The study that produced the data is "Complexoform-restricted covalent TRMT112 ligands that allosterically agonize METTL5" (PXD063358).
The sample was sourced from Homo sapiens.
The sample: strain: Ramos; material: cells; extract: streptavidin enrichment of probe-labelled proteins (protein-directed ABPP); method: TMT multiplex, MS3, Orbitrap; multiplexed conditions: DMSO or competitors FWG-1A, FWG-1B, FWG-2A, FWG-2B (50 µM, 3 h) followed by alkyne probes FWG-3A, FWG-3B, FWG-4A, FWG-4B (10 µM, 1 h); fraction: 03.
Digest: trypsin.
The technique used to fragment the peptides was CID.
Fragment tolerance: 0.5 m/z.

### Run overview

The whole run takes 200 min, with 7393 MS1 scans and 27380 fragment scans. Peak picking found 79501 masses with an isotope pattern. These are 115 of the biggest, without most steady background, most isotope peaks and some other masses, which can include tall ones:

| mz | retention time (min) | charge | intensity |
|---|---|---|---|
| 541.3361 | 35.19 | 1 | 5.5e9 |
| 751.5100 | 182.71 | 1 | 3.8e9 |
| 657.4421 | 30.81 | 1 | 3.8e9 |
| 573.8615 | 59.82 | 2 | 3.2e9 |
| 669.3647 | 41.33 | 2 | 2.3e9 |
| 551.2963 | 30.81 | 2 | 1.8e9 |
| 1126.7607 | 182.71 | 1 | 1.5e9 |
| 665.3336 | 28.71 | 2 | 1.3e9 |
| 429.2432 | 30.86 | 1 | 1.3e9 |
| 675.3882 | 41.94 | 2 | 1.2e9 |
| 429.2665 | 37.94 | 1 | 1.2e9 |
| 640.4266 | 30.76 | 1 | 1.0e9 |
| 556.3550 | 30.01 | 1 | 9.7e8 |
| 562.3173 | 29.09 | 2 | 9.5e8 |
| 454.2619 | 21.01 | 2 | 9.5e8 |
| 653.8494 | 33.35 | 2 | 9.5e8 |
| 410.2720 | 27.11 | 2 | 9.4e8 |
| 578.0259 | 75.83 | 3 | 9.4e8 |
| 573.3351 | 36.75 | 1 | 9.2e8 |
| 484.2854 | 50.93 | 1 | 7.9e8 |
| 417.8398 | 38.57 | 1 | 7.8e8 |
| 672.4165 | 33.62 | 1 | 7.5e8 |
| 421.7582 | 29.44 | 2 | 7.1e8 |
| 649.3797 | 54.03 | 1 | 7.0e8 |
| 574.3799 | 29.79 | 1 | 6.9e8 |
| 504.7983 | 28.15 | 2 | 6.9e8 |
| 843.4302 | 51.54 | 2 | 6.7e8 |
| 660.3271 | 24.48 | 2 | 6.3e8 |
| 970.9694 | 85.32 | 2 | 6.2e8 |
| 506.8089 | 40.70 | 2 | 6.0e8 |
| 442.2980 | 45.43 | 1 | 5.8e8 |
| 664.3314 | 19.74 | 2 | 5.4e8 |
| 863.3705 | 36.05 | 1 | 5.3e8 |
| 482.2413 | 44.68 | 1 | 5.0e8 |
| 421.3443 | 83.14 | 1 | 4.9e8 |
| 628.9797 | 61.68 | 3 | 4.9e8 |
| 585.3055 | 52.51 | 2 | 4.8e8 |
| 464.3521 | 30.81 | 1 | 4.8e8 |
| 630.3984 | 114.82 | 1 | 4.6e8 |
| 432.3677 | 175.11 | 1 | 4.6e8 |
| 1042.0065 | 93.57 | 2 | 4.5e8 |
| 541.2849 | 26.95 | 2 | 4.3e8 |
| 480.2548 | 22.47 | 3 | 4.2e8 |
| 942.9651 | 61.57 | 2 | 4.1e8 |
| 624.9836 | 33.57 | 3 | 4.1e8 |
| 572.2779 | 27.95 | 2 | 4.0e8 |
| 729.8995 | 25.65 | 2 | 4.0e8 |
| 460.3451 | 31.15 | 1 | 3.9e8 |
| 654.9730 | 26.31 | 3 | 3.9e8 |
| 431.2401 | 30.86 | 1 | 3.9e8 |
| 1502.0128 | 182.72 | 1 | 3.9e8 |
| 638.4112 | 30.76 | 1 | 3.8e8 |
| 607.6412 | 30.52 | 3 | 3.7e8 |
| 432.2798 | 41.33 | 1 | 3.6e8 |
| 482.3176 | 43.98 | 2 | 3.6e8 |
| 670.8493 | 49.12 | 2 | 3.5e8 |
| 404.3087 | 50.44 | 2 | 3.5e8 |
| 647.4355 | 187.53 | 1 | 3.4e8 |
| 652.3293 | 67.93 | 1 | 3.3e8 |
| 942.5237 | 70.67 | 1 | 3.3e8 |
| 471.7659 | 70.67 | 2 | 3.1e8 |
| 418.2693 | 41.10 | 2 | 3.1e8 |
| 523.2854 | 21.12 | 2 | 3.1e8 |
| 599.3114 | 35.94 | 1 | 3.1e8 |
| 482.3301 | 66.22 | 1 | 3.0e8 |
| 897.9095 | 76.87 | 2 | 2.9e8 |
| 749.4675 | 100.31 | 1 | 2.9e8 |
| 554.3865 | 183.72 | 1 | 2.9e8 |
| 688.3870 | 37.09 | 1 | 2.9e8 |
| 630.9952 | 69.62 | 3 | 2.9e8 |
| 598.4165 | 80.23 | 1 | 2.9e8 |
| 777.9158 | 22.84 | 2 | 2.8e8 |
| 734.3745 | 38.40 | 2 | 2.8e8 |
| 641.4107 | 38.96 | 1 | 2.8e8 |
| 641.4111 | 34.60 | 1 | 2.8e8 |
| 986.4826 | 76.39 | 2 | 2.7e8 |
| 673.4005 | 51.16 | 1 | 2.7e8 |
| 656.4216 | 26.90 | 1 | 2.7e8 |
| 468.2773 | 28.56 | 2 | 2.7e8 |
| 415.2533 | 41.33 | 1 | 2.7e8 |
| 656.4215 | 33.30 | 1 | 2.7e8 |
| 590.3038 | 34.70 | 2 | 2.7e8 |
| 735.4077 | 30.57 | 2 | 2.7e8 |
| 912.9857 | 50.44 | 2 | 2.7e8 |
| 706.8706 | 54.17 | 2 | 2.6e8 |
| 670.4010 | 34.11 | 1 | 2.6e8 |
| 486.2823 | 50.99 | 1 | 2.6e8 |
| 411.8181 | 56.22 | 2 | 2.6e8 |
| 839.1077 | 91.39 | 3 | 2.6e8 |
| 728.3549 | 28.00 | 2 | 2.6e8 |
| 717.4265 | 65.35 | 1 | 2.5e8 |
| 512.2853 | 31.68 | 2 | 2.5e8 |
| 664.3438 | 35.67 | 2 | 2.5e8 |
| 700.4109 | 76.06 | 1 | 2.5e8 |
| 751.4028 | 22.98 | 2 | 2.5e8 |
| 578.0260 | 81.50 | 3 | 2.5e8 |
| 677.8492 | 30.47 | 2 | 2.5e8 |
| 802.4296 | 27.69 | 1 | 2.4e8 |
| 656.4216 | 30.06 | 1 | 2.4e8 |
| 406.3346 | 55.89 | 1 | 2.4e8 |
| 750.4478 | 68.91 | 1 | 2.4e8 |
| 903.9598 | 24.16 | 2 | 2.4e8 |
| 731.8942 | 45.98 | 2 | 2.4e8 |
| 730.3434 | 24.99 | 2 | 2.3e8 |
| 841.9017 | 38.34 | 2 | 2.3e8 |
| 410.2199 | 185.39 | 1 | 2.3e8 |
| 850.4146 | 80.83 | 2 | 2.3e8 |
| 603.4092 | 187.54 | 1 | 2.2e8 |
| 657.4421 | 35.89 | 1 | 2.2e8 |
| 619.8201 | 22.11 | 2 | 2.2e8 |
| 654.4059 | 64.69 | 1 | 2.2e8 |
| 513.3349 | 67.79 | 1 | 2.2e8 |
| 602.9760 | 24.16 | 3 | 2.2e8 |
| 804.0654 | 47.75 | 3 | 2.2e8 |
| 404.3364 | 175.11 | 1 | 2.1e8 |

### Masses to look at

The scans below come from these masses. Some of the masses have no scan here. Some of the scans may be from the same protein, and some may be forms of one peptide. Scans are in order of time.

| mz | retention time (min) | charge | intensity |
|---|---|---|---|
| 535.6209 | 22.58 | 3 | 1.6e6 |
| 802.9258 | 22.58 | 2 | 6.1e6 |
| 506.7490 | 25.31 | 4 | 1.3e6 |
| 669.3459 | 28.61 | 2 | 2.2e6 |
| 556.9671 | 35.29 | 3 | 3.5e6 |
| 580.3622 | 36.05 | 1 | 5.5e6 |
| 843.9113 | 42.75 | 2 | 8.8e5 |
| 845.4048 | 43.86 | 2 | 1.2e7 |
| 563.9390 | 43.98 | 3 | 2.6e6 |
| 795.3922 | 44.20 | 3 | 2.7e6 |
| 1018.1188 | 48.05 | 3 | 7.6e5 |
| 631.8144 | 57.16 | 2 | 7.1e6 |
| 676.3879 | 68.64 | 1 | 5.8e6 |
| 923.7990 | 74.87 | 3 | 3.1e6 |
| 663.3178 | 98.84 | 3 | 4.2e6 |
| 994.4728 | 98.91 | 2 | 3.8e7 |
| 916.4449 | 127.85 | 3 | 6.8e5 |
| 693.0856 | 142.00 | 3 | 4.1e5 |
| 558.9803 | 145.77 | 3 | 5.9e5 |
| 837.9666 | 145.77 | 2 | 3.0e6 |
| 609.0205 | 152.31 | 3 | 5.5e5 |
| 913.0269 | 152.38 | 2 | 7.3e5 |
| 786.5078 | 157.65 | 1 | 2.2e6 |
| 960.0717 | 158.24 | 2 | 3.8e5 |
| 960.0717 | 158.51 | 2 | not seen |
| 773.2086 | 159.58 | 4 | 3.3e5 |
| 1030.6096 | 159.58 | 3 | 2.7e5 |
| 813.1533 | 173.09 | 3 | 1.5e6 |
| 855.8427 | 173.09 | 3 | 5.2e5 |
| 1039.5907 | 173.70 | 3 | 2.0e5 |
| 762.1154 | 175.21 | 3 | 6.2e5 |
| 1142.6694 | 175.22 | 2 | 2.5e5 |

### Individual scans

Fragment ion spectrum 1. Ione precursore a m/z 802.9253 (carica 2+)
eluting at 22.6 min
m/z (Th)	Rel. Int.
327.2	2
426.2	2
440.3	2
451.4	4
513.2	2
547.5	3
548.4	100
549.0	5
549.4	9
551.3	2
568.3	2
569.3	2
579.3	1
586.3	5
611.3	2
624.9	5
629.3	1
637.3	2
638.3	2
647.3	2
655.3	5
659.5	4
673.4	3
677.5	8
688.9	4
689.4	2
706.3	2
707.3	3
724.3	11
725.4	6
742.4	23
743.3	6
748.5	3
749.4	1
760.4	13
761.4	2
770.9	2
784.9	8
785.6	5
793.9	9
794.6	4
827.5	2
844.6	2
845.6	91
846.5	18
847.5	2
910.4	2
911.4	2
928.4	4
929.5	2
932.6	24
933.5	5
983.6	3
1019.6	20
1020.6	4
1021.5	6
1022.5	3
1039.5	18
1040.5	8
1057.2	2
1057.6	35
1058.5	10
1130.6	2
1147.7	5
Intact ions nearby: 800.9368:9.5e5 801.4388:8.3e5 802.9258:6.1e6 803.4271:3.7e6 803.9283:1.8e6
Fragment annotation:
- y1 +K[TMTpro], 451.4
- y2 +P, 548.4
- y3 +E, 677.5
- y4 +A, 748.5
- y5 +P, 845.6
- y6 +S, 932.6
- y7 +S, 1019.6
- y8 +Q, 1147.7
- y9 2+ +T, 624.9
- y11 2+ +GA, 688.9
- b6, 586.3
- b7 +S, 673.4
- b8 +S, 760.4
- b10 +PA, 928.4
- b11 +E, 1057.6
- y3-H2O, 659.5
- y8-NH3, 1130.6
- b6-H2O, 568.3
- b7-H2O, 655.3
- b8-H2O, 742.4
- b11-H2O, 1039.5
- precursor-H2O 2+, 793.9
- y4 isotope, 749.4
- b8 isotope, 761.4
- y5 isotope, 846.5
- b10 isotope, 929.5
- y6 isotope, 933.5
- y7 isotope, 1020.6
- b11 isotope, 1058.5
Putative peptide: IDGATQSSPAEPK[TMTpro] - very high
Protein: Leucine-rich repeat flightless-interacting protein 1 (LRRFIP1, Q32MZ4)

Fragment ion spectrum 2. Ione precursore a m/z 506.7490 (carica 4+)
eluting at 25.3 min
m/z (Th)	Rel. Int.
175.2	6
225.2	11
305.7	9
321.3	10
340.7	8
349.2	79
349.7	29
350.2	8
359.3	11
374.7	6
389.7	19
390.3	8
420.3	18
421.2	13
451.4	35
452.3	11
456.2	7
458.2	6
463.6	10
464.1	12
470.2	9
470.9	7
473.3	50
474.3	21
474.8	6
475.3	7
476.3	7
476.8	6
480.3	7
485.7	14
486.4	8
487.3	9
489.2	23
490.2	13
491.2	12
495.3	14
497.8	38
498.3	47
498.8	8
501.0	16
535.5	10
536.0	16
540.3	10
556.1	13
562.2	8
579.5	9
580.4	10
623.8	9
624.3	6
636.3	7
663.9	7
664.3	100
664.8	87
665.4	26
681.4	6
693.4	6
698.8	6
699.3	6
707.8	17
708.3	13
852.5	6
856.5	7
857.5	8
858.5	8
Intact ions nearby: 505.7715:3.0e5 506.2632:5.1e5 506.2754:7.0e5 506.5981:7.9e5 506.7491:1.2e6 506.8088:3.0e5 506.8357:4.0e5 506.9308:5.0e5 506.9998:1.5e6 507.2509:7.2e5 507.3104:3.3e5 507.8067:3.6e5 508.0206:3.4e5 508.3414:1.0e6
Fragment annotation:
- y1 +R, 175.2
- y3 +AL, 359.3
- y4 +N, 473.3
- y5 2+ +H, 305.7
- y6 2+ +S, 349.2
- b1 +[TMTpro]-D, 420.3
- b3 +SE, 636.3
- b9 2+, 664.3
- b10 2+ +S, 707.8
- b12 3+ +HN, 556.1
- y4 isotope, 474.3
Putative peptide: [TMTpro]-DSEADRFSDSHNALR - high
Protein: Nuclear pore membrane glycoprotein 210 (NUP210, Q8TEM1)

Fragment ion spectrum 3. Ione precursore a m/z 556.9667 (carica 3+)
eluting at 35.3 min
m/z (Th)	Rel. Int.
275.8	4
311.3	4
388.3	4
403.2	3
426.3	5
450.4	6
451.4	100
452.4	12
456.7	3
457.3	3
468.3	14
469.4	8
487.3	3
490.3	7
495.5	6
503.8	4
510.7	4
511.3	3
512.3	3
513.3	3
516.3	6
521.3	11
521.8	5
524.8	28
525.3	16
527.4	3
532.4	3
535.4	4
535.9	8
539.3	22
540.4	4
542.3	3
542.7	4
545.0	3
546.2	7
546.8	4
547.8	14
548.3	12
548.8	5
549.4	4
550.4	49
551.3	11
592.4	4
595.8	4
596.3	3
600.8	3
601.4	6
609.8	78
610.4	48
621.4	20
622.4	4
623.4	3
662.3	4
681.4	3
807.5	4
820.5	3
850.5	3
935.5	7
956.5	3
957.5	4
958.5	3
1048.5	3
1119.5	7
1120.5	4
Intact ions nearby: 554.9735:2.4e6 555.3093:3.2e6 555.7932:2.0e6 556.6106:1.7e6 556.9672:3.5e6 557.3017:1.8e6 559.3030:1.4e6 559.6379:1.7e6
Fragment annotation:
- y1 +K[TMTpro], 451.4
- y2 +V, 550.4
- y3 +A, 621.4
- b6, 820.5
- b7 +D, 935.5
- b7 2+, 468.3
- b8 +I, 1048.5
- b8 2+, 524.8
- b9 +A, 1119.5
- b10 2+ +V, 609.8
- y2-H2O, 532.4
- b4-NH3, 511.3
- y1 isotope, 452.4
- y2 isotope, 551.3
- y3 isotope, 622.4
- b9 isotope, 1120.5
Putative peptide: NRQEYEDIAVK[TMTpro] - very high
Protein: UDP-N-acetylglucosamine--peptide N-acetylglucosaminyltransferase 110 kDa subunit (OGT, O15294)

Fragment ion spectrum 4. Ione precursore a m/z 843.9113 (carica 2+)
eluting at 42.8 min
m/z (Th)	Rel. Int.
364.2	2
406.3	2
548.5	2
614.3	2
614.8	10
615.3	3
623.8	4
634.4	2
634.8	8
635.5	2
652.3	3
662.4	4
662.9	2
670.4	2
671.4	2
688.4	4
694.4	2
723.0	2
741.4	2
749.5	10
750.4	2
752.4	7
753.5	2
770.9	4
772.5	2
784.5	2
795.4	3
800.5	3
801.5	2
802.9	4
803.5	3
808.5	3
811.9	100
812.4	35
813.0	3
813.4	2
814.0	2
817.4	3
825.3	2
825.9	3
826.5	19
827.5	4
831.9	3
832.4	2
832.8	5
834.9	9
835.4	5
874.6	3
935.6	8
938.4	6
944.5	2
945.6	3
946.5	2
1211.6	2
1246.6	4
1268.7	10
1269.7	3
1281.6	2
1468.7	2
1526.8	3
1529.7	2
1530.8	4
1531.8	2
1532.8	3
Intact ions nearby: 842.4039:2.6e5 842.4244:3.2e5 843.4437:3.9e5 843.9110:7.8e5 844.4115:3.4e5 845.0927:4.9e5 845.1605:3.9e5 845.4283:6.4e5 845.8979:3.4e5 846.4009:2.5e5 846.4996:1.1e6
Fragment annotation:
- y6, 752.4
- y8 +AD, 938.4
- y11 +VED, 1281.6
- b1 +[TMTpro]-T, 406.3
- b3 +VE, 634.4
- b4 +D, 749.5
- b6 +AD, 935.6
- b8 +M[Oxidation]E, 1211.6
- b5-NH3, 803.5
- precursor-H2O 2+, 834.9
- b4 isotope, 750.4
- y6 isotope, 753.5
Putative peptide: [TMTpro]-TVEDADM[Oxidation]ELTSR - high
Protein: Anaphase-promoting complex subunit 5 (ANAPC5, Q9UJX4)

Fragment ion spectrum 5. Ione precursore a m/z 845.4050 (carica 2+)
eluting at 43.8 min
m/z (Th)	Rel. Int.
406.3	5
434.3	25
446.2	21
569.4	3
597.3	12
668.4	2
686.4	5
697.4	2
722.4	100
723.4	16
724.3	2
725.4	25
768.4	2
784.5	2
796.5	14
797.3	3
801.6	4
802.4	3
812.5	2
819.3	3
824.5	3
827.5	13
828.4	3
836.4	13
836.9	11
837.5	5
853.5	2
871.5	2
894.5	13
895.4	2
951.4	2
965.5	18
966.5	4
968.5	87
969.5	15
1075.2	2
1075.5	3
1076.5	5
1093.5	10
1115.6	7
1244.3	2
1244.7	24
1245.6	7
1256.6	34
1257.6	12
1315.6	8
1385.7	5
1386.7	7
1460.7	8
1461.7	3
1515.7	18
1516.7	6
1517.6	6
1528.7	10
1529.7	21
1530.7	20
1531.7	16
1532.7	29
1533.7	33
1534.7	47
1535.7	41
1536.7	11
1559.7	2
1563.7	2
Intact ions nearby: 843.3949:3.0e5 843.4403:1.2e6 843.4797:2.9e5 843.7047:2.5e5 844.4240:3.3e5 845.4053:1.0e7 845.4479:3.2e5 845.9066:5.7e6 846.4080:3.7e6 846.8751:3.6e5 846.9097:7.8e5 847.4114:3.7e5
Fragment annotation:
- y4, 446.2
- y6 +FE, 722.4
- y8 +GD, 894.5
- y9 +A, 965.5
- y10 +Q, 1093.5
- y11 +Y, 1256.6
- b1 +[TMTpro]-E, 434.3
- b2 +Y, 597.3
- b3 +Q, 725.4
- b4 +A, 796.5
- b5 +G, 853.5
- b6 +D, 968.5
- b7 +F, 1115.6
- b8 +E, 1244.7
- b9 +A, 1315.6
- b10 +A, 1386.7
- b11 +E, 1515.7
- y7-H2O, 819.3
- y10-H2O, 1075.5
- y10-NH3, 1076.5
- a1, 406.3
- a2, 569.4
- a3, 697.4
- a4, 768.4
- y6 isotope, 723.4
- b4 isotope, 797.3
- y8 isotope, 895.4
- y9 isotope, 966.5
- b6 isotope, 969.5
- b8 isotope, 1245.6
- y11 isotope, 1257.6
- b11 isotope, 1516.7
Putative peptide: [TMTpro]-EYQAGDFEAAER - very high
Protein: UDP-N-acetylglucosamine--peptide N-acetylglucosaminyltransferase 110 kDa subunit (OGT, O15294)

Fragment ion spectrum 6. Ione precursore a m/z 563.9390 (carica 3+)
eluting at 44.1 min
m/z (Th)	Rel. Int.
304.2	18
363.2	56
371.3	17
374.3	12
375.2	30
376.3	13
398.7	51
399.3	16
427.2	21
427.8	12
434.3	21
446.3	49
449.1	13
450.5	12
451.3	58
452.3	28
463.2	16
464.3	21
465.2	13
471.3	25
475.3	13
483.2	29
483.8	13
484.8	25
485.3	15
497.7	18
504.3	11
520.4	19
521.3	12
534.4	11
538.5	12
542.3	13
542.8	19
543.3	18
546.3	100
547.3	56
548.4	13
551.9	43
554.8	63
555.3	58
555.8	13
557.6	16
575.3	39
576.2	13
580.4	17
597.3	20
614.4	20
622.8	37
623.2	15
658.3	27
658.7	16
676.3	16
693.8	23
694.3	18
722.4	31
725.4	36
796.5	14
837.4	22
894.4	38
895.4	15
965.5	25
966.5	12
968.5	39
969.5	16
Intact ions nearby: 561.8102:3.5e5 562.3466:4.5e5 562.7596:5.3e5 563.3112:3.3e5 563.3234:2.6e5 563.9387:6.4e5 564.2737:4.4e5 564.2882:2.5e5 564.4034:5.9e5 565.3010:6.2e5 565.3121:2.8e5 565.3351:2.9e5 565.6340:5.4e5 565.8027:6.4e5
The same neutral mass as scan 5, at another charge and at about the same time. Recurring here: scan 5's b2, b3, b4, b6, y4, y6, y8 and y9.
Fragment annotation:
- y2 +ER, 304.2
- y3 +A, 375.2
- y4 +A, 446.3
- y5 +E, 575.3
- y6 +F, 722.4
- y7 +D, 837.4
- y8 +G, 894.4
- y9 +A, 965.5
- y9 2+, 483.2
- b1 +[TMTpro]-E, 434.3
- b2 +Y, 597.3
- b3 +Q, 725.4
- b4 +A, 796.5
- b6 +GD, 968.5
- b6 2+, 484.8
- b8 2+ +FE, 622.8
- b9 2+ +A, 658.3
- b10 2+ +A, 693.8
- y5 isotope, 576.2
- y8 isotope, 895.4
- y9 isotope, 966.5
- b6 isotope, 969.5
Putative peptide: [TMTpro]-EYQAGDFEAAER - very high
Protein: UDP-N-acetylglucosamine--peptide N-acetylglucosaminyltransferase 110 kDa subunit (OGT, O15294)

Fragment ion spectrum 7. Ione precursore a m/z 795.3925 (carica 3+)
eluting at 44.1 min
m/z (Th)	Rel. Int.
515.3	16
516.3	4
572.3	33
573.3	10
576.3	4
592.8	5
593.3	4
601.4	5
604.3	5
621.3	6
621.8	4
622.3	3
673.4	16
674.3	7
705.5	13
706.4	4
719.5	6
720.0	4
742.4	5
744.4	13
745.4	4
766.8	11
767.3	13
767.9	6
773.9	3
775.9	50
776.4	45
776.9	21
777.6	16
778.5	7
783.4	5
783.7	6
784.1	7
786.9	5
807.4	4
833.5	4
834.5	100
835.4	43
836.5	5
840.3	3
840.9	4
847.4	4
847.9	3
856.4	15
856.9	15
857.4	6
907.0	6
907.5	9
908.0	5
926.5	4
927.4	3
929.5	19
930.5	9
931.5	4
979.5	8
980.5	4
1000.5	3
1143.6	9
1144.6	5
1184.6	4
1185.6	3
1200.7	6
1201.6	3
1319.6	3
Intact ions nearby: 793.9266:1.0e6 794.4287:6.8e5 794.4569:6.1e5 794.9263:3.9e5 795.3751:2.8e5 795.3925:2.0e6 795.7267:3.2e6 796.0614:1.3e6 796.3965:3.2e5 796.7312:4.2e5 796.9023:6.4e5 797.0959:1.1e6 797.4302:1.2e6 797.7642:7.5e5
Fragment annotation:
- y5, 515.3
- y6 +G, 572.3
- y7 +T, 673.4
- y8 +A, 744.4
- y10 +GQ, 929.5
- y11 +A, 1000.5
- y13 +PS, 1184.6
- y14 2+ +G, 621.3
- y17 2+ +PPD, 775.9
- b3 +[TMTpro]-ASL, 576.3
- b4 +E, 705.5
- b5 +E, 834.5
- b8 +PPD, 1143.6
- b9 +G, 1200.7
- b15 2+, 856.4
- b16 2+ +T, 907.0
- y17-H2O 2+, 766.8
- y5 isotope, 516.3
- y6 isotope, 573.3
- y7 isotope, 674.3
- b4 isotope, 706.4
- y8 isotope, 745.4
- b5 isotope, 835.4
- y10 isotope, 930.5
- b8 isotope, 1144.6
- y13 isotope, 1185.6
- b9 isotope, 1201.6
Putative peptide: [TMTpro]-ASLEEPPDGPSAGQATGPGEGR - very high
Protein: Phosphatidylserine synthase 2 (PTDSS2, Q9BVG9)

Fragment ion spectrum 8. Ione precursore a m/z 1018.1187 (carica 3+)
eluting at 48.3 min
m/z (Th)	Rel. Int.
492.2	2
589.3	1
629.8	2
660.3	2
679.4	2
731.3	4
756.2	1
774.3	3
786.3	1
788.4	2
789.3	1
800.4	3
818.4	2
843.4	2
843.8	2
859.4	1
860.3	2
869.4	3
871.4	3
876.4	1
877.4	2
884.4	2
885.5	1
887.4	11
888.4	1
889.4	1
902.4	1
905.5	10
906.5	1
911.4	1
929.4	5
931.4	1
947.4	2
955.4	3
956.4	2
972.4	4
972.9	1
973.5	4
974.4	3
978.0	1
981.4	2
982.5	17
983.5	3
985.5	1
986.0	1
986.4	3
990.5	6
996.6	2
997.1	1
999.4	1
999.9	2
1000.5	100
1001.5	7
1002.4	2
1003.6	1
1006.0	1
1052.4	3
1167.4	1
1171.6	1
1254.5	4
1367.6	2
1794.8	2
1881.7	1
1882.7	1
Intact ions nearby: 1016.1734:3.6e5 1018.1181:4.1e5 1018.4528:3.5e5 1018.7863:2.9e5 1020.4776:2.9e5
Fragment annotation:
- y8, 981.4
- y9 +A, 1052.4
- y11 +SD, 1254.5
- y12 +I, 1367.6
- y16, 1794.8
- b3 +[TMTpro]-C[Carbamidomethyl]TL, 679.4
- b5 +PE, 905.5
- b15 2+, 1000.5
- b5-H2O, 887.4
- b5-H2O isotope, 888.4
- b5 isotope, 906.5
Putative peptide: [TMTpro]-C[Carbamidomethyl]TLPEHESPSQDISDAC[Carbamidomethyl]EAESTER - very high
Protein: Leucine-rich repeat flightless-interacting protein 1 (LRRFIP1, Q32MZ4)

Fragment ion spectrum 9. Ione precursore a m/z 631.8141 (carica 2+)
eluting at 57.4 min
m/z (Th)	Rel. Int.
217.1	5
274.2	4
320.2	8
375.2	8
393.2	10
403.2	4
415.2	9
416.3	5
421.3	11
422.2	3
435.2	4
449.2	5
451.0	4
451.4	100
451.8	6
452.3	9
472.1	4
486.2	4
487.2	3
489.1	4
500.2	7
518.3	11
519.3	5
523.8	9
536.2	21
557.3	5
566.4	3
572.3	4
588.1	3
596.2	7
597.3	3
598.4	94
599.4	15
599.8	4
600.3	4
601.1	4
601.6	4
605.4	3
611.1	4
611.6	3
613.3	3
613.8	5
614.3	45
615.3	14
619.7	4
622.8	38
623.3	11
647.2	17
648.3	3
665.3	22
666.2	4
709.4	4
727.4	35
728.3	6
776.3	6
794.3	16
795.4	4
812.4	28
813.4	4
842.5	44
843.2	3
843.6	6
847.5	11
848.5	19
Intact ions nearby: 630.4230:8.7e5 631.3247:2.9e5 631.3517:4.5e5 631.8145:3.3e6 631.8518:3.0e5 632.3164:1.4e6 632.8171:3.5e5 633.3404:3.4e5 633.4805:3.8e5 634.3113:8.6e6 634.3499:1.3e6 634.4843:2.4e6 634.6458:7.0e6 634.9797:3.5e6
Fragment annotation:
- y1 +K[TMTpro], 451.4
- y2 +F, 598.4
- y3 +E, 727.4
- y4 +D, 842.5
- y6 2+ +GF, 523.8
- b2 +TD, 217.1
- b3 +G, 274.2
- b4 +F, 421.3
- b5 +D, 536.2
- b6 +E, 665.3
- b7 +F, 812.4
- b4-H2O, 403.2
- b5-H2O, 518.3
- b6-H2O, 647.2
- b7-H2O, 794.3
- a4, 393.2
- precursor-H2O 2+, 622.8
- b4 isotope, 422.2
- y2 isotope, 599.4
- b6-H2O isotope, 648.3
- b6 isotope, 666.2
- y3 isotope, 728.3
- b7-H2O isotope, 795.4
- b7 isotope, 813.4
Putative peptide: TDGFDEFK[TMTpro] - very high
Protein: Protein PML (PML, P29590)

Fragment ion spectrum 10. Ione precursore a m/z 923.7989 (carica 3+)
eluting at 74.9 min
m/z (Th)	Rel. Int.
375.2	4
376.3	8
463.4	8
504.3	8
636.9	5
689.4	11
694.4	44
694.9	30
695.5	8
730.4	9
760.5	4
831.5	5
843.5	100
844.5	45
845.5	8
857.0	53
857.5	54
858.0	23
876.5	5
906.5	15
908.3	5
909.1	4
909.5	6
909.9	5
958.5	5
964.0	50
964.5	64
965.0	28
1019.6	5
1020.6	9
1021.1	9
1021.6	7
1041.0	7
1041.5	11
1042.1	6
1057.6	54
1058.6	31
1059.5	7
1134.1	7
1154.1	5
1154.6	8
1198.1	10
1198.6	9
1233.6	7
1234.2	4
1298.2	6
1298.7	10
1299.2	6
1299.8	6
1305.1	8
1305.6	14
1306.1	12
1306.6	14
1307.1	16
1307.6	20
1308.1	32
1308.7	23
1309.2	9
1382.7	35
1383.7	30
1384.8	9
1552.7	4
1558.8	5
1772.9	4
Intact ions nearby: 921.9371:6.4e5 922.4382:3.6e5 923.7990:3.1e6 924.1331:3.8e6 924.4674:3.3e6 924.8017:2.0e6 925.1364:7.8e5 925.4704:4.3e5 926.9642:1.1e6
Fragment annotation:
- y3 +AER, 375.2
- y4 +E, 504.3
- y6 +PE, 730.4
- y7 +L, 843.5
- y8 +D, 958.5
- y9 +V, 1057.6
- y12 +PID, 1382.7
- y19 2+, 1041.0
- y21 2+ +PE, 1154.1
- b1 +[TMTpro]-A, 376.3
- b2 +S, 463.4
- b4 +PE, 689.4
- b5 +A, 760.5
- b6 +A, 831.5
- b8 +ST, 1019.6
- b10 2+ +PR, 636.9
- b11 2+ +D, 694.4
- b14 2+ +PID, 857.0
- b15 2+ +V, 906.5
- b16 2+ +D, 964.0
- b17 2+ +L, 1020.6
- b20 2+ +PEE, 1198.6
- b21 2+ +A, 1233.6
- b22 2+ +E, 1298.2
- y7 isotope, 844.5
- y9 isotope, 1058.6
- y12 isotope, 1383.7
Putative peptide: [TMTpro]-ASPEAASTPRDPIDVDLPEEAER - very high
Protein: Protein PML (PML, P29590)

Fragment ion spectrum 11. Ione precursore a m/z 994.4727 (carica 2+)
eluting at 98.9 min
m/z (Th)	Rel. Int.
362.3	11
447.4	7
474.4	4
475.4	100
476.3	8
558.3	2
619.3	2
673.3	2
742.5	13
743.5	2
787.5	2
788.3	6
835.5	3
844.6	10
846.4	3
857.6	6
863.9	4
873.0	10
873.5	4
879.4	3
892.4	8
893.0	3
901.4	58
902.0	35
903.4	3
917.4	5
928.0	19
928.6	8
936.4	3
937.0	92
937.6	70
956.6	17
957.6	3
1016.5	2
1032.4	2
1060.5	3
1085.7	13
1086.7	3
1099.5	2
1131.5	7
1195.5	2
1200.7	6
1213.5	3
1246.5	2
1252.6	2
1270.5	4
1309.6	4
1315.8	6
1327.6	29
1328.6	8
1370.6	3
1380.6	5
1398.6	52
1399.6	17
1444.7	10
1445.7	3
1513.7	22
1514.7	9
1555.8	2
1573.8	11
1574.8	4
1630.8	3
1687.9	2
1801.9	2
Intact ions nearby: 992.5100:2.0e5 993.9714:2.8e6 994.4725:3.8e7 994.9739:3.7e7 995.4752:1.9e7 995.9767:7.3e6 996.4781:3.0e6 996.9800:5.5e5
Fragment annotation:
- y8, 673.3
- y9 +D, 788.3
- y10 +D, 903.4
- y11 +E, 1032.4
- y12 +V, 1131.5
- y13 +D, 1246.5
- y16 +PGL, 1513.7
- b1 +[TMTpro]-G, 362.3
- b2 +I, 475.4
- b5 +PGL, 742.5
- b6 +D, 857.6
- b7 +V, 956.6
- b8 +E, 1085.7
- b9 +D, 1200.7
- b10 +D, 1315.8
- b11 +E, 1444.7
- b12 +E, 1573.8
- b13 +G, 1630.8
- b14 +G, 1687.9
- b16 +GG, 1801.9
- y15-H2O, 1398.6
- b12-H2O, 1555.8
- a2, 447.4
- a7, 928.6
- b2 isotope, 476.3
- b5 isotope, 743.5
- b7 isotope, 957.6
- b8 isotope, 1086.7
- y15-H2O isotope, 1399.6
- b11 isotope, 1445.7
- y16 isotope, 1514.7
- b12 isotope, 1574.8
Putative peptide: [TMTpro]-GIPGLDVEDDEEGGGGAP - very high
Protein: A-kinase anchor protein 8-like (AKAP8L, Q9ULX6)

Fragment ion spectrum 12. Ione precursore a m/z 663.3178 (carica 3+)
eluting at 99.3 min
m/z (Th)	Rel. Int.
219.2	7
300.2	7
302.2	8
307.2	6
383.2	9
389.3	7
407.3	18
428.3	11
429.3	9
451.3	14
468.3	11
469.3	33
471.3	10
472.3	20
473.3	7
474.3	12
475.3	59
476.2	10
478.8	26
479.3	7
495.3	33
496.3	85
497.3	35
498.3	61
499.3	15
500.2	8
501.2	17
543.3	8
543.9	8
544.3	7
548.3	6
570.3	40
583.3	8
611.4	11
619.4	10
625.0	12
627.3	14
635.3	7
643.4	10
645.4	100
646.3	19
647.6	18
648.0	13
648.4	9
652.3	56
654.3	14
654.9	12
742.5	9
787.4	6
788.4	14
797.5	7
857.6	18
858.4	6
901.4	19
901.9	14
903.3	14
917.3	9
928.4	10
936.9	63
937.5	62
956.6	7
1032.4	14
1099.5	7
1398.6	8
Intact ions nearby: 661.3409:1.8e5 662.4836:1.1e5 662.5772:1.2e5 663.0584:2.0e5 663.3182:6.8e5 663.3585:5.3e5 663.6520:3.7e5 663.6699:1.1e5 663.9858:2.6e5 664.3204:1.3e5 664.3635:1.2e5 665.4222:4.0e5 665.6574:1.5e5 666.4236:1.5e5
The same neutral mass as scan 11, at another charge and at about the same time. The peaks in common include scan 11's b2, b5, b6, b7, y9, y10 and y11.
Fragment annotation:
- y9, 788.4
- y10 +D, 903.3
- y11 +E, 1032.4
- b2 +[TMTpro]-GI, 475.3
- b5 +PGL, 742.5
- b6 +D, 857.6
- b7 +V, 956.6
- b7 2+, 478.8
- b8 2+ +E, 543.3
- b12 2+, 787.4
- b16 2+, 901.4
- b17 2+ +A, 936.9
- y15-H2O, 1398.6
- b4-H2O, 611.4
- b2 isotope, 476.2
Putative peptide: [TMTpro]-GIPGLDVEDDEEGGGGAP - high
Protein: A-kinase anchor protein 8-like (AKAP8L, Q9ULX6)

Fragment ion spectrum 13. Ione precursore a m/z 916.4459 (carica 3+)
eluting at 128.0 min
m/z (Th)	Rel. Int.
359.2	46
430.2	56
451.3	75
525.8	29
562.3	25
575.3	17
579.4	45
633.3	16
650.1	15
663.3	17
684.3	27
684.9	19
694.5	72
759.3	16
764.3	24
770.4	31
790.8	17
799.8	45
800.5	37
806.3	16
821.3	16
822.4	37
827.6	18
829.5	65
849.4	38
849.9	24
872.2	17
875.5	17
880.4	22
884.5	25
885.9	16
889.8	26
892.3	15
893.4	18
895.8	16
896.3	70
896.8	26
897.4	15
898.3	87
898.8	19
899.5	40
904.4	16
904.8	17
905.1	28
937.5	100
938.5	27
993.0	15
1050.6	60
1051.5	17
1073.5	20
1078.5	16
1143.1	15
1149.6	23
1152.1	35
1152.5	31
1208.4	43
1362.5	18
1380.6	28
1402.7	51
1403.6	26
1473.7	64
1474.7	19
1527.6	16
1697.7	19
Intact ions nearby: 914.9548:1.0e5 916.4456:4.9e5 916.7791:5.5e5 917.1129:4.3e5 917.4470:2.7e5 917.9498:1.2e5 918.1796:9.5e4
Fragment annotation:
- y1 +K[TMTpro], 451.3
- y2 +Q, 579.4
- y3 +D, 694.5
- y4 +Q, 822.4
- y5 +D, 937.5
- y6 +L, 1050.6
- y6 2+, 525.8
- y7 +V, 1149.6
- y7 2+, 575.3
- y9 2+ +FA, 684.3
- y11 2+ +TA, 770.4
- y13 2+ +EV, 884.5
- y15 2+ +ES, 993.0
- y17 2+ +AT, 1078.5
- y18 2+ +M[Oxidation], 1152.1
- b6, 663.3
- b7 +T, 764.3
- b8 +E, 893.4
- b11 +SEV, 1208.4
- b13 +TA, 1380.6
- b14 +F, 1527.6
- b15 2+ +A, 799.8
- b16 +V, 1697.7
- b16 2+, 849.4
- y2-NH3, 562.3
- y18-H2O 2+, 1143.1
- b13-H2O, 1362.5
- b15-H2O 2+, 790.8
- b17-H2O 2+, 896.8
- y13-H2O 2+ or b8-H2O, 875.5
- y5 isotope, 938.5
- y6 isotope, 1051.5
Putative peptide: DDTIM[Oxidation]ATESEVTAFAVLDQDQK[TMTpro] - very high
Protein: Adenosine kinase (ADK, P55263)

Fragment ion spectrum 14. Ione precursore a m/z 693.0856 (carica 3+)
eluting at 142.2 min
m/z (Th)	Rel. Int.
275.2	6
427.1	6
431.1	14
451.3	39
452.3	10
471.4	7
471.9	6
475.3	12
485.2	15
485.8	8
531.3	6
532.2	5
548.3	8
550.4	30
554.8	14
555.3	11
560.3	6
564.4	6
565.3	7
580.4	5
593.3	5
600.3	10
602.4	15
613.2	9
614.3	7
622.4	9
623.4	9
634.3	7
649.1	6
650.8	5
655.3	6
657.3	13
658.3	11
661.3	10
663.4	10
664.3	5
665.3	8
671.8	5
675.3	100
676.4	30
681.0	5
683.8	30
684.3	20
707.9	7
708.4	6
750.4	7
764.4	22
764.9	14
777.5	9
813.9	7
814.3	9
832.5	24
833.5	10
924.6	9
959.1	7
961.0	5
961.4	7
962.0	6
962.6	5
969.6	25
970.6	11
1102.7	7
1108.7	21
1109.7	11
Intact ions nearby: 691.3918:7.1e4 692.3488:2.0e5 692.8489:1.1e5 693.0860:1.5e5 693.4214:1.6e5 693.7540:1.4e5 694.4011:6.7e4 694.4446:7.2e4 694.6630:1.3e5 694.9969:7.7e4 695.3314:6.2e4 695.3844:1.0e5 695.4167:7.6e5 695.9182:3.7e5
Fragment annotation:
- y1 +K[TMTpro], 451.3
- y2 +V, 550.4
- y3 +L, 663.4
- y4 +N, 777.5
- y5 +F, 924.6
- y7 +PS, 1108.7
- y7 2+, 554.8
- y8 2+ +H, 623.4
- b2 +[TMTpro]-FL, 565.3
- b3 +G, 622.4
- b5 +PL, 832.5
- b6 +H, 969.6
- b6 2+, 485.2
- b9 2+ +PSF, 650.8
- b10 2+ +N, 707.9
- b11 2+ +L, 764.4
- y3 isotope, 664.3
- b5 isotope, 833.5
- b6 isotope, 970.6
- y7 isotope, 1109.7
Putative peptide: [TMTpro]-FLGPLHPSFNLVK[TMTpro] - very high
Protein: Patatin-like phospholipase domain-containing protein 2 (PNPLA2, Q96AD5)

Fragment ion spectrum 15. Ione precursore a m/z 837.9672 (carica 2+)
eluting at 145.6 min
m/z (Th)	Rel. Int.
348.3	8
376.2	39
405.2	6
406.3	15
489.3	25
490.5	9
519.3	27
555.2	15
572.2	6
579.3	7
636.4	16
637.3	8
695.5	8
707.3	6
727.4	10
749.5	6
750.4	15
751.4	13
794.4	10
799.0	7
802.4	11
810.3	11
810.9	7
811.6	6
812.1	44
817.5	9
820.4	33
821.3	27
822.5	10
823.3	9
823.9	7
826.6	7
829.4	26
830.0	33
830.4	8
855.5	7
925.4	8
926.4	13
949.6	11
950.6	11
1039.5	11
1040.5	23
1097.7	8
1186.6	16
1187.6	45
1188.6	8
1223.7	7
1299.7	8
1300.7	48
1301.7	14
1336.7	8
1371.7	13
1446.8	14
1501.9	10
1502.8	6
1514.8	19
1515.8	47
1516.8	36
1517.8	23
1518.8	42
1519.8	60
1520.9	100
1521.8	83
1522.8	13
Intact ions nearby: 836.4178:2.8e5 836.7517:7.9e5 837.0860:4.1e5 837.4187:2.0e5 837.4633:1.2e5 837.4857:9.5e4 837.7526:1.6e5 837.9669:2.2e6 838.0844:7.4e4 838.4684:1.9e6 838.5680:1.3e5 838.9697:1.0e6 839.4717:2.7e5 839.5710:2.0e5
Fragment annotation:
- y5, 579.3
- y8 +AQF, 925.4
- y9 +N, 1039.5
- y10 +F, 1186.6
- y11 +L, 1299.7
- b1 +[TMTpro]-A, 376.2
- b2 +L, 489.3
- b3 +F, 636.4
- b4 +N, 750.4
- b6 +AQ, 949.6
- b9-NH3, 1223.7
- b10-NH3, 1336.7
- a1, 348.3
- b2 isotope, 490.5
- b3 isotope, 637.3
Putative peptide: [TMTpro]-ALFNAQFGSIFR - high
Protein: 5'-nucleotidase domain-containing protein 2 (NT5DC2, Q9H857)

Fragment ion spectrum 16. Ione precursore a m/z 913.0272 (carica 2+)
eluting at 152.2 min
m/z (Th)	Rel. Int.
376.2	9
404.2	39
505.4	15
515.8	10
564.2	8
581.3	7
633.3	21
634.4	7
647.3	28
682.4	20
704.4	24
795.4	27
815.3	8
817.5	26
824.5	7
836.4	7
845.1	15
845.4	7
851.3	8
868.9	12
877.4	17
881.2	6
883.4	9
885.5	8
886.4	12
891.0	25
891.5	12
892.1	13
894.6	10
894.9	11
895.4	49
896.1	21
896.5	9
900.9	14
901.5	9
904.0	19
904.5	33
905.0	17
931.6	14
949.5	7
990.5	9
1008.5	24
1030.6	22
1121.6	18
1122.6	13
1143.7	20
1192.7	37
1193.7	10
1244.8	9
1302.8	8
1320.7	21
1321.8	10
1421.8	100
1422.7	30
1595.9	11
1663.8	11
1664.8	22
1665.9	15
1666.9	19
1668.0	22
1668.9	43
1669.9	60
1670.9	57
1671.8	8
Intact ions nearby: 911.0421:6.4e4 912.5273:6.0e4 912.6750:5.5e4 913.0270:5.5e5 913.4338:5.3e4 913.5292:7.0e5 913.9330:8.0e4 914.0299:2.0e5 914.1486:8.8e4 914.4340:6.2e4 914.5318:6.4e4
Fragment annotation:
- y5, 581.3
- y6 +T, 682.4
- y7 +L, 795.4
- y8 +V, 894.6
- y9 +N, 1008.5
- y10 +L, 1121.6
- y11 +A, 1192.7
- y12 +Q, 1320.7
- y13 +T, 1421.8
- b1 +[TMTpro]-V, 404.2
- b2 +T, 505.4
- b3 +Q, 633.3
- b4 +A, 704.4
- b5 +L, 817.5
- b6 +N, 931.6
- b7 +V, 1030.6
- b8 +L, 1143.7
- b9 +T, 1244.8
- y5-NH3, 564.2
- y8-NH3, 877.4
- y12-H2O, 1302.8
- a1, 376.2
- precursor-H2O 2+, 904.5
- b3 isotope, 634.4
- y10 isotope, 1122.6
- y11 isotope, 1193.7
- y12 isotope, 1321.8
- y13 isotope, 1422.7
Putative peptide: [TMTpro]-VTQALNVLTTTFGR - very high
Protein: Integrator complex assembly factor BRAT1 (BRAT1, Q6PJG6)

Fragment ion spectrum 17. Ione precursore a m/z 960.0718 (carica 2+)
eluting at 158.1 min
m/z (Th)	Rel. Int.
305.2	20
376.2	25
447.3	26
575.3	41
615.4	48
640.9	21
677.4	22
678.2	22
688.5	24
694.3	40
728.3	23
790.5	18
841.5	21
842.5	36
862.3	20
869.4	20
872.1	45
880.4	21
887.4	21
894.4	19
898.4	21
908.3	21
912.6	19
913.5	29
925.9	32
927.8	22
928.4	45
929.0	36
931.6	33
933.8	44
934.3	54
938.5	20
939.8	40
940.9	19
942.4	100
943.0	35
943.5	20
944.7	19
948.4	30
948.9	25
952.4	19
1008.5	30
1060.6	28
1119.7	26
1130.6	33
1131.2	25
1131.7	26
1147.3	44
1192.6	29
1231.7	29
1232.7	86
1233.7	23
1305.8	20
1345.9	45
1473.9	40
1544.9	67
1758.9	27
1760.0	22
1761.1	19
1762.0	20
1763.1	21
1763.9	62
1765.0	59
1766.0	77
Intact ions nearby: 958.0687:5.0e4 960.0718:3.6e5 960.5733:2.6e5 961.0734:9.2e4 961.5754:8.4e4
Fragment annotation:
- y5, 615.4
- y6 +L, 728.3
- y7 +L, 841.5
- y8 +A, 912.6
- y10 +AF, 1130.6
- y11 +T, 1231.7
- b1 +[TMTpro]-A, 376.2
- b2 +A, 447.3
- b3 +Q, 575.3
- b4 +L, 688.5
- b6-H2O, 842.5
- b8-H2O, 1060.6
Putative peptide: [TMTpro]-AAQLTAFALLQAQLR - high
Protein: Protein NCBP2AS2 (NCBP2AS2, Q69YL0)

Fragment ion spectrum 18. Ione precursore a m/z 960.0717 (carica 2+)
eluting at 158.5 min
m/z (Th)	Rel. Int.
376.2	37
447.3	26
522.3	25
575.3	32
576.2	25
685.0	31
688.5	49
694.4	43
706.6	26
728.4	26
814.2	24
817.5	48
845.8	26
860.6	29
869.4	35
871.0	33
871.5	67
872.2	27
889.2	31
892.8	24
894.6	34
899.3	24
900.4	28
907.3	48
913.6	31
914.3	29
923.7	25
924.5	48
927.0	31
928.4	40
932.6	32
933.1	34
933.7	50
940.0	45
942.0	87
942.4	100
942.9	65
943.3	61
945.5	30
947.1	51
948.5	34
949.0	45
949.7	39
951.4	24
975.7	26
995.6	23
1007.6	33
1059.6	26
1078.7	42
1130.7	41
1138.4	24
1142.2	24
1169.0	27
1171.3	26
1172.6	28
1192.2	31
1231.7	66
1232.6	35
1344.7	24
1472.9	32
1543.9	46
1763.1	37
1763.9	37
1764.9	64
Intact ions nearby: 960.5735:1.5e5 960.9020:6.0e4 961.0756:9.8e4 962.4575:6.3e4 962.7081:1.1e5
Same precursor as scan 17 and at about the same time. The peaks in common include that scan's b1, b2, b3, b4, y6, y10 and y11.
Fragment annotation:
- y6, 728.4
- y9 +FAL, 1059.6
- y10 +A, 1130.7
- y11 +T, 1231.7
- y12 +L, 1344.7
- y13 +Q, 1472.9
- y14 +A, 1543.9
- b1 +[TMTpro]-A, 376.2
- b2 +A, 447.3
- b3 +Q, 575.3
- b4 +L, 688.5
- b6 +TA, 860.6
- b7 +F, 1007.6
- b8 +A, 1078.7
- precursor-H2O 2+, 951.4
- y11 isotope, 1232.6
Putative peptide: [TMTpro]-AAQLTAFALLQAQLR - very high
Protein: Protein NCBP2AS2 (NCBP2AS2, Q69YL0)

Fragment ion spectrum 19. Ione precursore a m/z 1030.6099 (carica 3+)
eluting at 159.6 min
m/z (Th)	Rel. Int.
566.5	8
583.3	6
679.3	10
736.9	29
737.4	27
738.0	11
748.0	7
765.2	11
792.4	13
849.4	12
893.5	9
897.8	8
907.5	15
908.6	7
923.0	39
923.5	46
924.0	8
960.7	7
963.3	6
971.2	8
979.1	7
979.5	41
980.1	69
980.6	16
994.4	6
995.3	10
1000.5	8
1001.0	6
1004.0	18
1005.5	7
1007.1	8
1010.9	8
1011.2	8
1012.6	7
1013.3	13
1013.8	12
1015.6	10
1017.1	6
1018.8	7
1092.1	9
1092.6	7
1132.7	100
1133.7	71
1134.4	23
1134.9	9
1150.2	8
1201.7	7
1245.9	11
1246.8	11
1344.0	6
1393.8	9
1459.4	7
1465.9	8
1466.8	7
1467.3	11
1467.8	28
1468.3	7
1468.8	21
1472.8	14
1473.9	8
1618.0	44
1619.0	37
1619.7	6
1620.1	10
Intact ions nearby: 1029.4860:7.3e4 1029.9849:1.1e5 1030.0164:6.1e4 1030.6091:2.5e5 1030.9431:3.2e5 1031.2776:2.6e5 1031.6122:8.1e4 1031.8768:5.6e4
Fragment annotation:
- y5, 583.3
- y8 +PVQ, 907.5
- y11 +PGA, 1132.7
- y12 +I, 1245.9
- y16, 1618.0
- b3 +[TMTpro]-TC[Carbamidomethyl]L, 679.3
- b4 +I, 792.4
- b5 +T, 893.5
- b7 +FK[TMTpro], 1472.8
- b7 2+, 736.9
- b10 2+ +PGA, 849.4
- b11 2+ +F, 923.5
- b12 2+ +I, 980.1
- b15 2+ +PGA, 1092.1
- y9-H2O, 960.7
- a6, 1012.6
- y8 isotope, 908.6
- y11 isotope, 1133.7
- y12 isotope, 1246.8
- b7 isotope, 1473.9
- y16 isotope, 1619.0
Putative peptide: [TMTpro]-TC[Carbamidomethyl]LITFK[TMTpro]PGAFIPGAPVQPVVLR - high
Protein: Lysophosphatidylcholine acyltransferase 1 (LPCAT1, Q8NF37)

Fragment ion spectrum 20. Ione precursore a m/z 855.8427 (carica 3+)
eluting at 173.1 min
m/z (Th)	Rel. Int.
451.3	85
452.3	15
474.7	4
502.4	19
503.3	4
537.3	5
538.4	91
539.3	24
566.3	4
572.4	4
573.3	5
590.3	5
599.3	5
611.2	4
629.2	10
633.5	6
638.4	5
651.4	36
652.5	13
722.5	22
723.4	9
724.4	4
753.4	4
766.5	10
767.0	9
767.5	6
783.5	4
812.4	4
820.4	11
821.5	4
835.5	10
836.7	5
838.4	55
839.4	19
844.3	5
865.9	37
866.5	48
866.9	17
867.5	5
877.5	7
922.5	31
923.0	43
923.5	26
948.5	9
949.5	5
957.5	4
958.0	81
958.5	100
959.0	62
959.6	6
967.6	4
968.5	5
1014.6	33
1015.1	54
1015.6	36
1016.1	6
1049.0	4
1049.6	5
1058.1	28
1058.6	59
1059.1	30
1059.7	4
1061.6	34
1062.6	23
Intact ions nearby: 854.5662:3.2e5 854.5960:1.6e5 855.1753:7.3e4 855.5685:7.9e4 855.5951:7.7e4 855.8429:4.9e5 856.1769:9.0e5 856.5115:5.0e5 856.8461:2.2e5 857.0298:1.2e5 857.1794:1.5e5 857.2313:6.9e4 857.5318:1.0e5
Fragment annotation:
- y1 +K[TMTpro], 451.3
- y2 +S, 538.4
- y3 +L, 651.4
- y4 +A, 722.5
- y5 +L, 835.5
- b3 +[TMTpro]-SSS, 566.3
- b6 +PTI, 877.5
- b7 +A, 948.5
- b8 +L, 1061.6
- b12 2+, 766.5
- b14 2+ +QA, 866.5
- b15 2+ +L, 923.0
- b16 2+ +A, 958.5
- b17 2+ +L, 1015.1
- b18 2+ +S, 1058.6
- y3-H2O, 633.5
- y1 isotope, 452.3
- y2 isotope, 539.3
- y3 isotope, 652.5
- y4 isotope, 723.4
- y5 isotope, 836.7
- b7 isotope, 949.5
- b8 isotope, 1062.6
Putative peptide: [TMTpro]-SSSPTIALPM[Oxidation]LLQALALSK[TMTpro] - very high
Protein: Anaphase-promoting complex subunit 5 (ANAPC5, Q9UJX4)

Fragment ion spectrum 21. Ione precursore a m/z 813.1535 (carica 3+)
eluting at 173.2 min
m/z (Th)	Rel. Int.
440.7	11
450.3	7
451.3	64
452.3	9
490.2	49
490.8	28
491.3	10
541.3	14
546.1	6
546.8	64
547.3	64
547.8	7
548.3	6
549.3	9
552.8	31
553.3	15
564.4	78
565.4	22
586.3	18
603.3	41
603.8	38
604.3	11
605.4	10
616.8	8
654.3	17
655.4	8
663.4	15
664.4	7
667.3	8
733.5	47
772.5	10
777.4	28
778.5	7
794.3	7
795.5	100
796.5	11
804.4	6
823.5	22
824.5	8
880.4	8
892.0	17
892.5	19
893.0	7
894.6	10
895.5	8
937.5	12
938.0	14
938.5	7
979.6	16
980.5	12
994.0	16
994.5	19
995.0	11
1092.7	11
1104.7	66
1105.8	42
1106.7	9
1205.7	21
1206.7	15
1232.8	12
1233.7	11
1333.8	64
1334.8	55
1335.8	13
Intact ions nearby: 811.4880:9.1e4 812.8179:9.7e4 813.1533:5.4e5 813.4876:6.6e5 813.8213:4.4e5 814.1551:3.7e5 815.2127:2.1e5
Fragment annotation:
- y1 +K[TMTpro], 451.3
- y2 +L, 564.4
- y3 +V, 663.4
- y4 +C[Carbamidomethyl], 823.5
- y5 +A, 894.6
- y7 +PL, 1104.7
- y7 2+, 552.8
- y8 +Q, 1232.8
- y8 2+, 616.8
- b5, 880.4
- b6 +V, 979.6
- b6 2+, 490.2
- b7 +L, 1092.7
- b8 +L, 1205.7
- b8 2+, 603.3
- b9 +Q, 1333.8
- b9 2+, 667.3
- b11 2+ +PL, 772.5
- b14 2+ +AC[Carbamidomethyl]V, 937.5
- b15 2+ +L, 994.0
- y1 isotope, 452.3
- y2 isotope, 565.4
- y3 isotope, 664.4
- y4 isotope, 824.5
- b6 isotope, 980.5
- y7 isotope, 1105.8
- b8 isotope, 1206.7
- y8 isotope, 1233.7
- b9 isotope, 1334.8
Putative peptide: [TMTpro]-TQAFQVLLQPLAC[Carbamidomethyl]VLK[TMTpro] - very high
Protein: Integrator complex assembly factor BRAT1 (BRAT1, Q6PJG6)

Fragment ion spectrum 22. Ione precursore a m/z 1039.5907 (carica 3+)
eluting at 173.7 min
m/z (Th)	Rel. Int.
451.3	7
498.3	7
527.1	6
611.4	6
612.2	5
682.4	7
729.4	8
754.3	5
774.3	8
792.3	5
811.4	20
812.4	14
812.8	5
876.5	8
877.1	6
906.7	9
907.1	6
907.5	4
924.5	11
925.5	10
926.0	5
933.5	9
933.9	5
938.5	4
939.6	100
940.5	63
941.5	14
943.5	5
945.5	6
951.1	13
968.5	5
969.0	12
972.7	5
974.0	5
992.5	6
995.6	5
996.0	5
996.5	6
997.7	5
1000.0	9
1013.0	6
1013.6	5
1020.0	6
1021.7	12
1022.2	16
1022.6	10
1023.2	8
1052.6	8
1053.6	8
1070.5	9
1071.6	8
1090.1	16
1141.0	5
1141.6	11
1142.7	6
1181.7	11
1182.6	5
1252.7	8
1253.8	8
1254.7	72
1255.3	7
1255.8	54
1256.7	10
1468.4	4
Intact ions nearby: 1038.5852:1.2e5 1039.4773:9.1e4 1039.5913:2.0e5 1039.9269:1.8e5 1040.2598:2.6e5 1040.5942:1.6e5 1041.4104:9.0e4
Fragment annotation:
- y1 +K[TMTpro], 451.3
- y3 +DY, 729.4
- y5 +PL, 939.6
- y6 +L, 1052.6
- y7 +E, 1181.7
- y8 +A, 1252.7
- b7, 1070.5
- b8 +A, 1141.6
- b9 +I, 1254.7
- b14 2+, 876.5
- b15 2+ +I, 933.5
- b16 2+ +A, 969.0
- b18 2+ +EL, 1090.1
- b15-H2O 2+ or b15-NH3 2+, 924.5
- y5 isotope, 940.5
- b8 isotope, 1142.7
- y7 isotope, 1182.6
Putative peptide: [TMTpro]-ISTYSTIAIPSIEAIAELPLDYK[TMTpro] - high
Protein: 5'-nucleotidase domain-containing protein 1 (NT5DC1, Q5TFE4)

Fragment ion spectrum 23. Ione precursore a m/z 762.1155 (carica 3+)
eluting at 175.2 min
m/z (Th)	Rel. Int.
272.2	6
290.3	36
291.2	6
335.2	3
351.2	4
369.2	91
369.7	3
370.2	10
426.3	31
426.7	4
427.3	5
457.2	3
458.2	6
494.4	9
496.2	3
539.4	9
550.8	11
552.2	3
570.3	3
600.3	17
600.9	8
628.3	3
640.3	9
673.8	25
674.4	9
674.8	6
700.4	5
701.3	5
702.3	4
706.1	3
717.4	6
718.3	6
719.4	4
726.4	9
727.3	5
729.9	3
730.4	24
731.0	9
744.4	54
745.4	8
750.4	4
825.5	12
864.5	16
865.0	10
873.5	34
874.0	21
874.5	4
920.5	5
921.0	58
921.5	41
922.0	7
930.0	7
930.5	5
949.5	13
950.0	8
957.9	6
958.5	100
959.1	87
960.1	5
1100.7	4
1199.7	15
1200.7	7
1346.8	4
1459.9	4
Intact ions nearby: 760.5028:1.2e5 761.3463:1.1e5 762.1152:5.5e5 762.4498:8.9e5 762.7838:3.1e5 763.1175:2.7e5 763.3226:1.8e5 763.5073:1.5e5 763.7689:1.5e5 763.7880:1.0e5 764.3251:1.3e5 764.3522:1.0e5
Fragment annotation:
- y2 +PR, 272.2
- y3 +P, 369.2
- y4 +G, 426.3
- y5 +L, 539.4
- y6 +T, 640.3
- y8 +GQ, 825.5
- b4, 674.4
- b7 2+ +ELA, 494.4
- b8 +L, 1100.7
- b8 2+, 550.8
- b9 +V, 1199.7
- b9 2+, 600.3
- b10 +F, 1346.8
- b10 2+, 673.8
- b11 +L, 1459.9
- b11 2+, 730.4
- b14 2+ +GQT, 873.5
- b15 2+ +L, 930.0
- b16 2+ +G, 958.5
- y3-H2O, 351.2
- b14-H2O 2+, 864.5
- b15-H2O 2+, 921.0
- b16-H2O 2+, 949.5
- b9 isotope, 1200.7
Putative peptide: [TMTpro]-AQGLELALVFLGQTLGPPR - very high
Protein: Integrator complex assembly factor BRAT1 (BRAT1, Q6PJG6)

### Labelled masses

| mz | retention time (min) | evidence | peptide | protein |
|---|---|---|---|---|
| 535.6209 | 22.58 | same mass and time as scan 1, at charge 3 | IDGATQSSPAEPK[TMTpro] | LRRFIP1 |
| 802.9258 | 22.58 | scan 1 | IDGATQSSPAEPK[TMTpro] | LRRFIP1 |
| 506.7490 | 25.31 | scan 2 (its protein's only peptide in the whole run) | [TMTpro]-DSEADRFSDSHNALR | NUP210 (rests on one peptide) |
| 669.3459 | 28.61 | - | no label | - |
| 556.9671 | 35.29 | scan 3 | NRQEYEDIAVK[TMTpro] | OGT |
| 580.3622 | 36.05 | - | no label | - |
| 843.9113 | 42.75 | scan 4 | [TMTpro]-TVEDADM[Oxidation]ELTSR | ANAPC5 |
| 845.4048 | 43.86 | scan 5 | [TMTpro]-EYQAGDFEAAER | OGT |
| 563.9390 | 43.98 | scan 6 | [TMTpro]-EYQAGDFEAAER | OGT |
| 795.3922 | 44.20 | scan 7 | [TMTpro]-ASLEEPPDGPSAGQATGPGEGR | PTDSS2 |
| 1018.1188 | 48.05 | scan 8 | [TMTpro]-C[Carbamidomethyl]TLPEHESPSQDISDAC[Carbamidomethyl]EAESTER | LRRFIP1 |
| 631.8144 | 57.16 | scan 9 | TDGFDEFK[TMTpro] | PML |
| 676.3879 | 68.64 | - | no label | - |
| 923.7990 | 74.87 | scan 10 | [TMTpro]-ASPEAASTPRDPIDVDLPEEAER | PML |
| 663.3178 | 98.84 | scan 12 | [TMTpro]-GIPGLDVEDDEEGGGGAP | AKAP8L |
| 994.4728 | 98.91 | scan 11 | [TMTpro]-GIPGLDVEDDEEGGGGAP | AKAP8L |
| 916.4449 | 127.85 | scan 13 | DDTIM[Oxidation]ATESEVTAFAVLDQDQK[TMTpro] | ADK |
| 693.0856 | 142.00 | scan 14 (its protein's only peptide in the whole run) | [TMTpro]-FLGPLHPSFNLVK[TMTpro] | PNPLA2 (rests on one peptide) |
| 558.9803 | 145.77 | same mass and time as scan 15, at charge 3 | [TMTpro]-ALFNAQFGSIFR | NT5DC2 |
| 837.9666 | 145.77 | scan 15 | [TMTpro]-ALFNAQFGSIFR | NT5DC2 |
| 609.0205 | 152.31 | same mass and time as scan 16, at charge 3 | [TMTpro]-VTQALNVLTTTFGR | BRAT1 |
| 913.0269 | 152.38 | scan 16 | [TMTpro]-VTQALNVLTTTFGR | BRAT1 |
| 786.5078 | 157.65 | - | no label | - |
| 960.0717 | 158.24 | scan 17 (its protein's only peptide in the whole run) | [TMTpro]-AAQLTAFALLQAQLR | NCBP2AS2 (rests on one peptide) |
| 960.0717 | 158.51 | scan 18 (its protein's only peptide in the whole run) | [TMTpro]-AAQLTAFALLQAQLR | NCBP2AS2 (rests on one peptide) |
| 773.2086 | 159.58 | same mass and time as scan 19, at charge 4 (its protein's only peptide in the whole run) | [TMTpro]-TC[Carbamidomethyl]LITFK[TMTpro]PGAFIPGAPVQPVVLR | LPCAT1 (rests on one peptide) |
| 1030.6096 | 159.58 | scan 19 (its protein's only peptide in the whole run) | [TMTpro]-TC[Carbamidomethyl]LITFK[TMTpro]PGAFIPGAPVQPVVLR | LPCAT1 (rests on one peptide) |
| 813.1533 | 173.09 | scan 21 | [TMTpro]-TQAFQVLLQPLAC[Carbamidomethyl]VLK[TMTpro] | BRAT1 |
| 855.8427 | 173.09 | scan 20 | [TMTpro]-SSSPTIALPM[Oxidation]LLQALALSK[TMTpro] | ANAPC5 |
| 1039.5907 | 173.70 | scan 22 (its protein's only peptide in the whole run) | [TMTpro]-ISTYSTIAIPSIEAIAELPLDYK[TMTpro] | NT5DC1 (rests on one peptide) |
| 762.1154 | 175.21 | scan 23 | [TMTpro]-AQGLELALVFLGQTLGPPR | BRAT1 |
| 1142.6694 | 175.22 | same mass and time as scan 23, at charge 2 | [TMTpro]-AQGLELALVFLGQTLGPPR | BRAT1 |

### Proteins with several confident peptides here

- Scans 1 and 8: 2 peptides of Leucine-rich repeat flightless-interacting protein 1 (LRRFIP1, Q32MZ4). These scans cover residues 707-719 and 726-749 of its 808 residues.
- Scans 3, 5 and 6: 2 peptides of UDP-N-acetylglucosamine--peptide N-acetylglucosaminyltransferase 110 kDa subunit (OGT, O15294). These scans cover residues 31-42 and 972-982 of its 1046 residues.
- Scans 4 and 20: 2 peptides of Anaphase-promoting complex subunit 5 (ANAPC5, Q9UJX4). These scans cover residues 169-180 and 594-612 of its 755 residues.
- Scans 9 and 10: 2 peptides of Protein PML (PML, P29590). These scans cover residues 373-380 and 402-424 of its 882 residues.
- Scans 16, 21 and 23: 3 peptides of Integrator complex assembly factor BRAT1 (BRAT1, Q6PJG6). These scans cover residues 214-227, 314-329 and 652-670 of its 821 residues.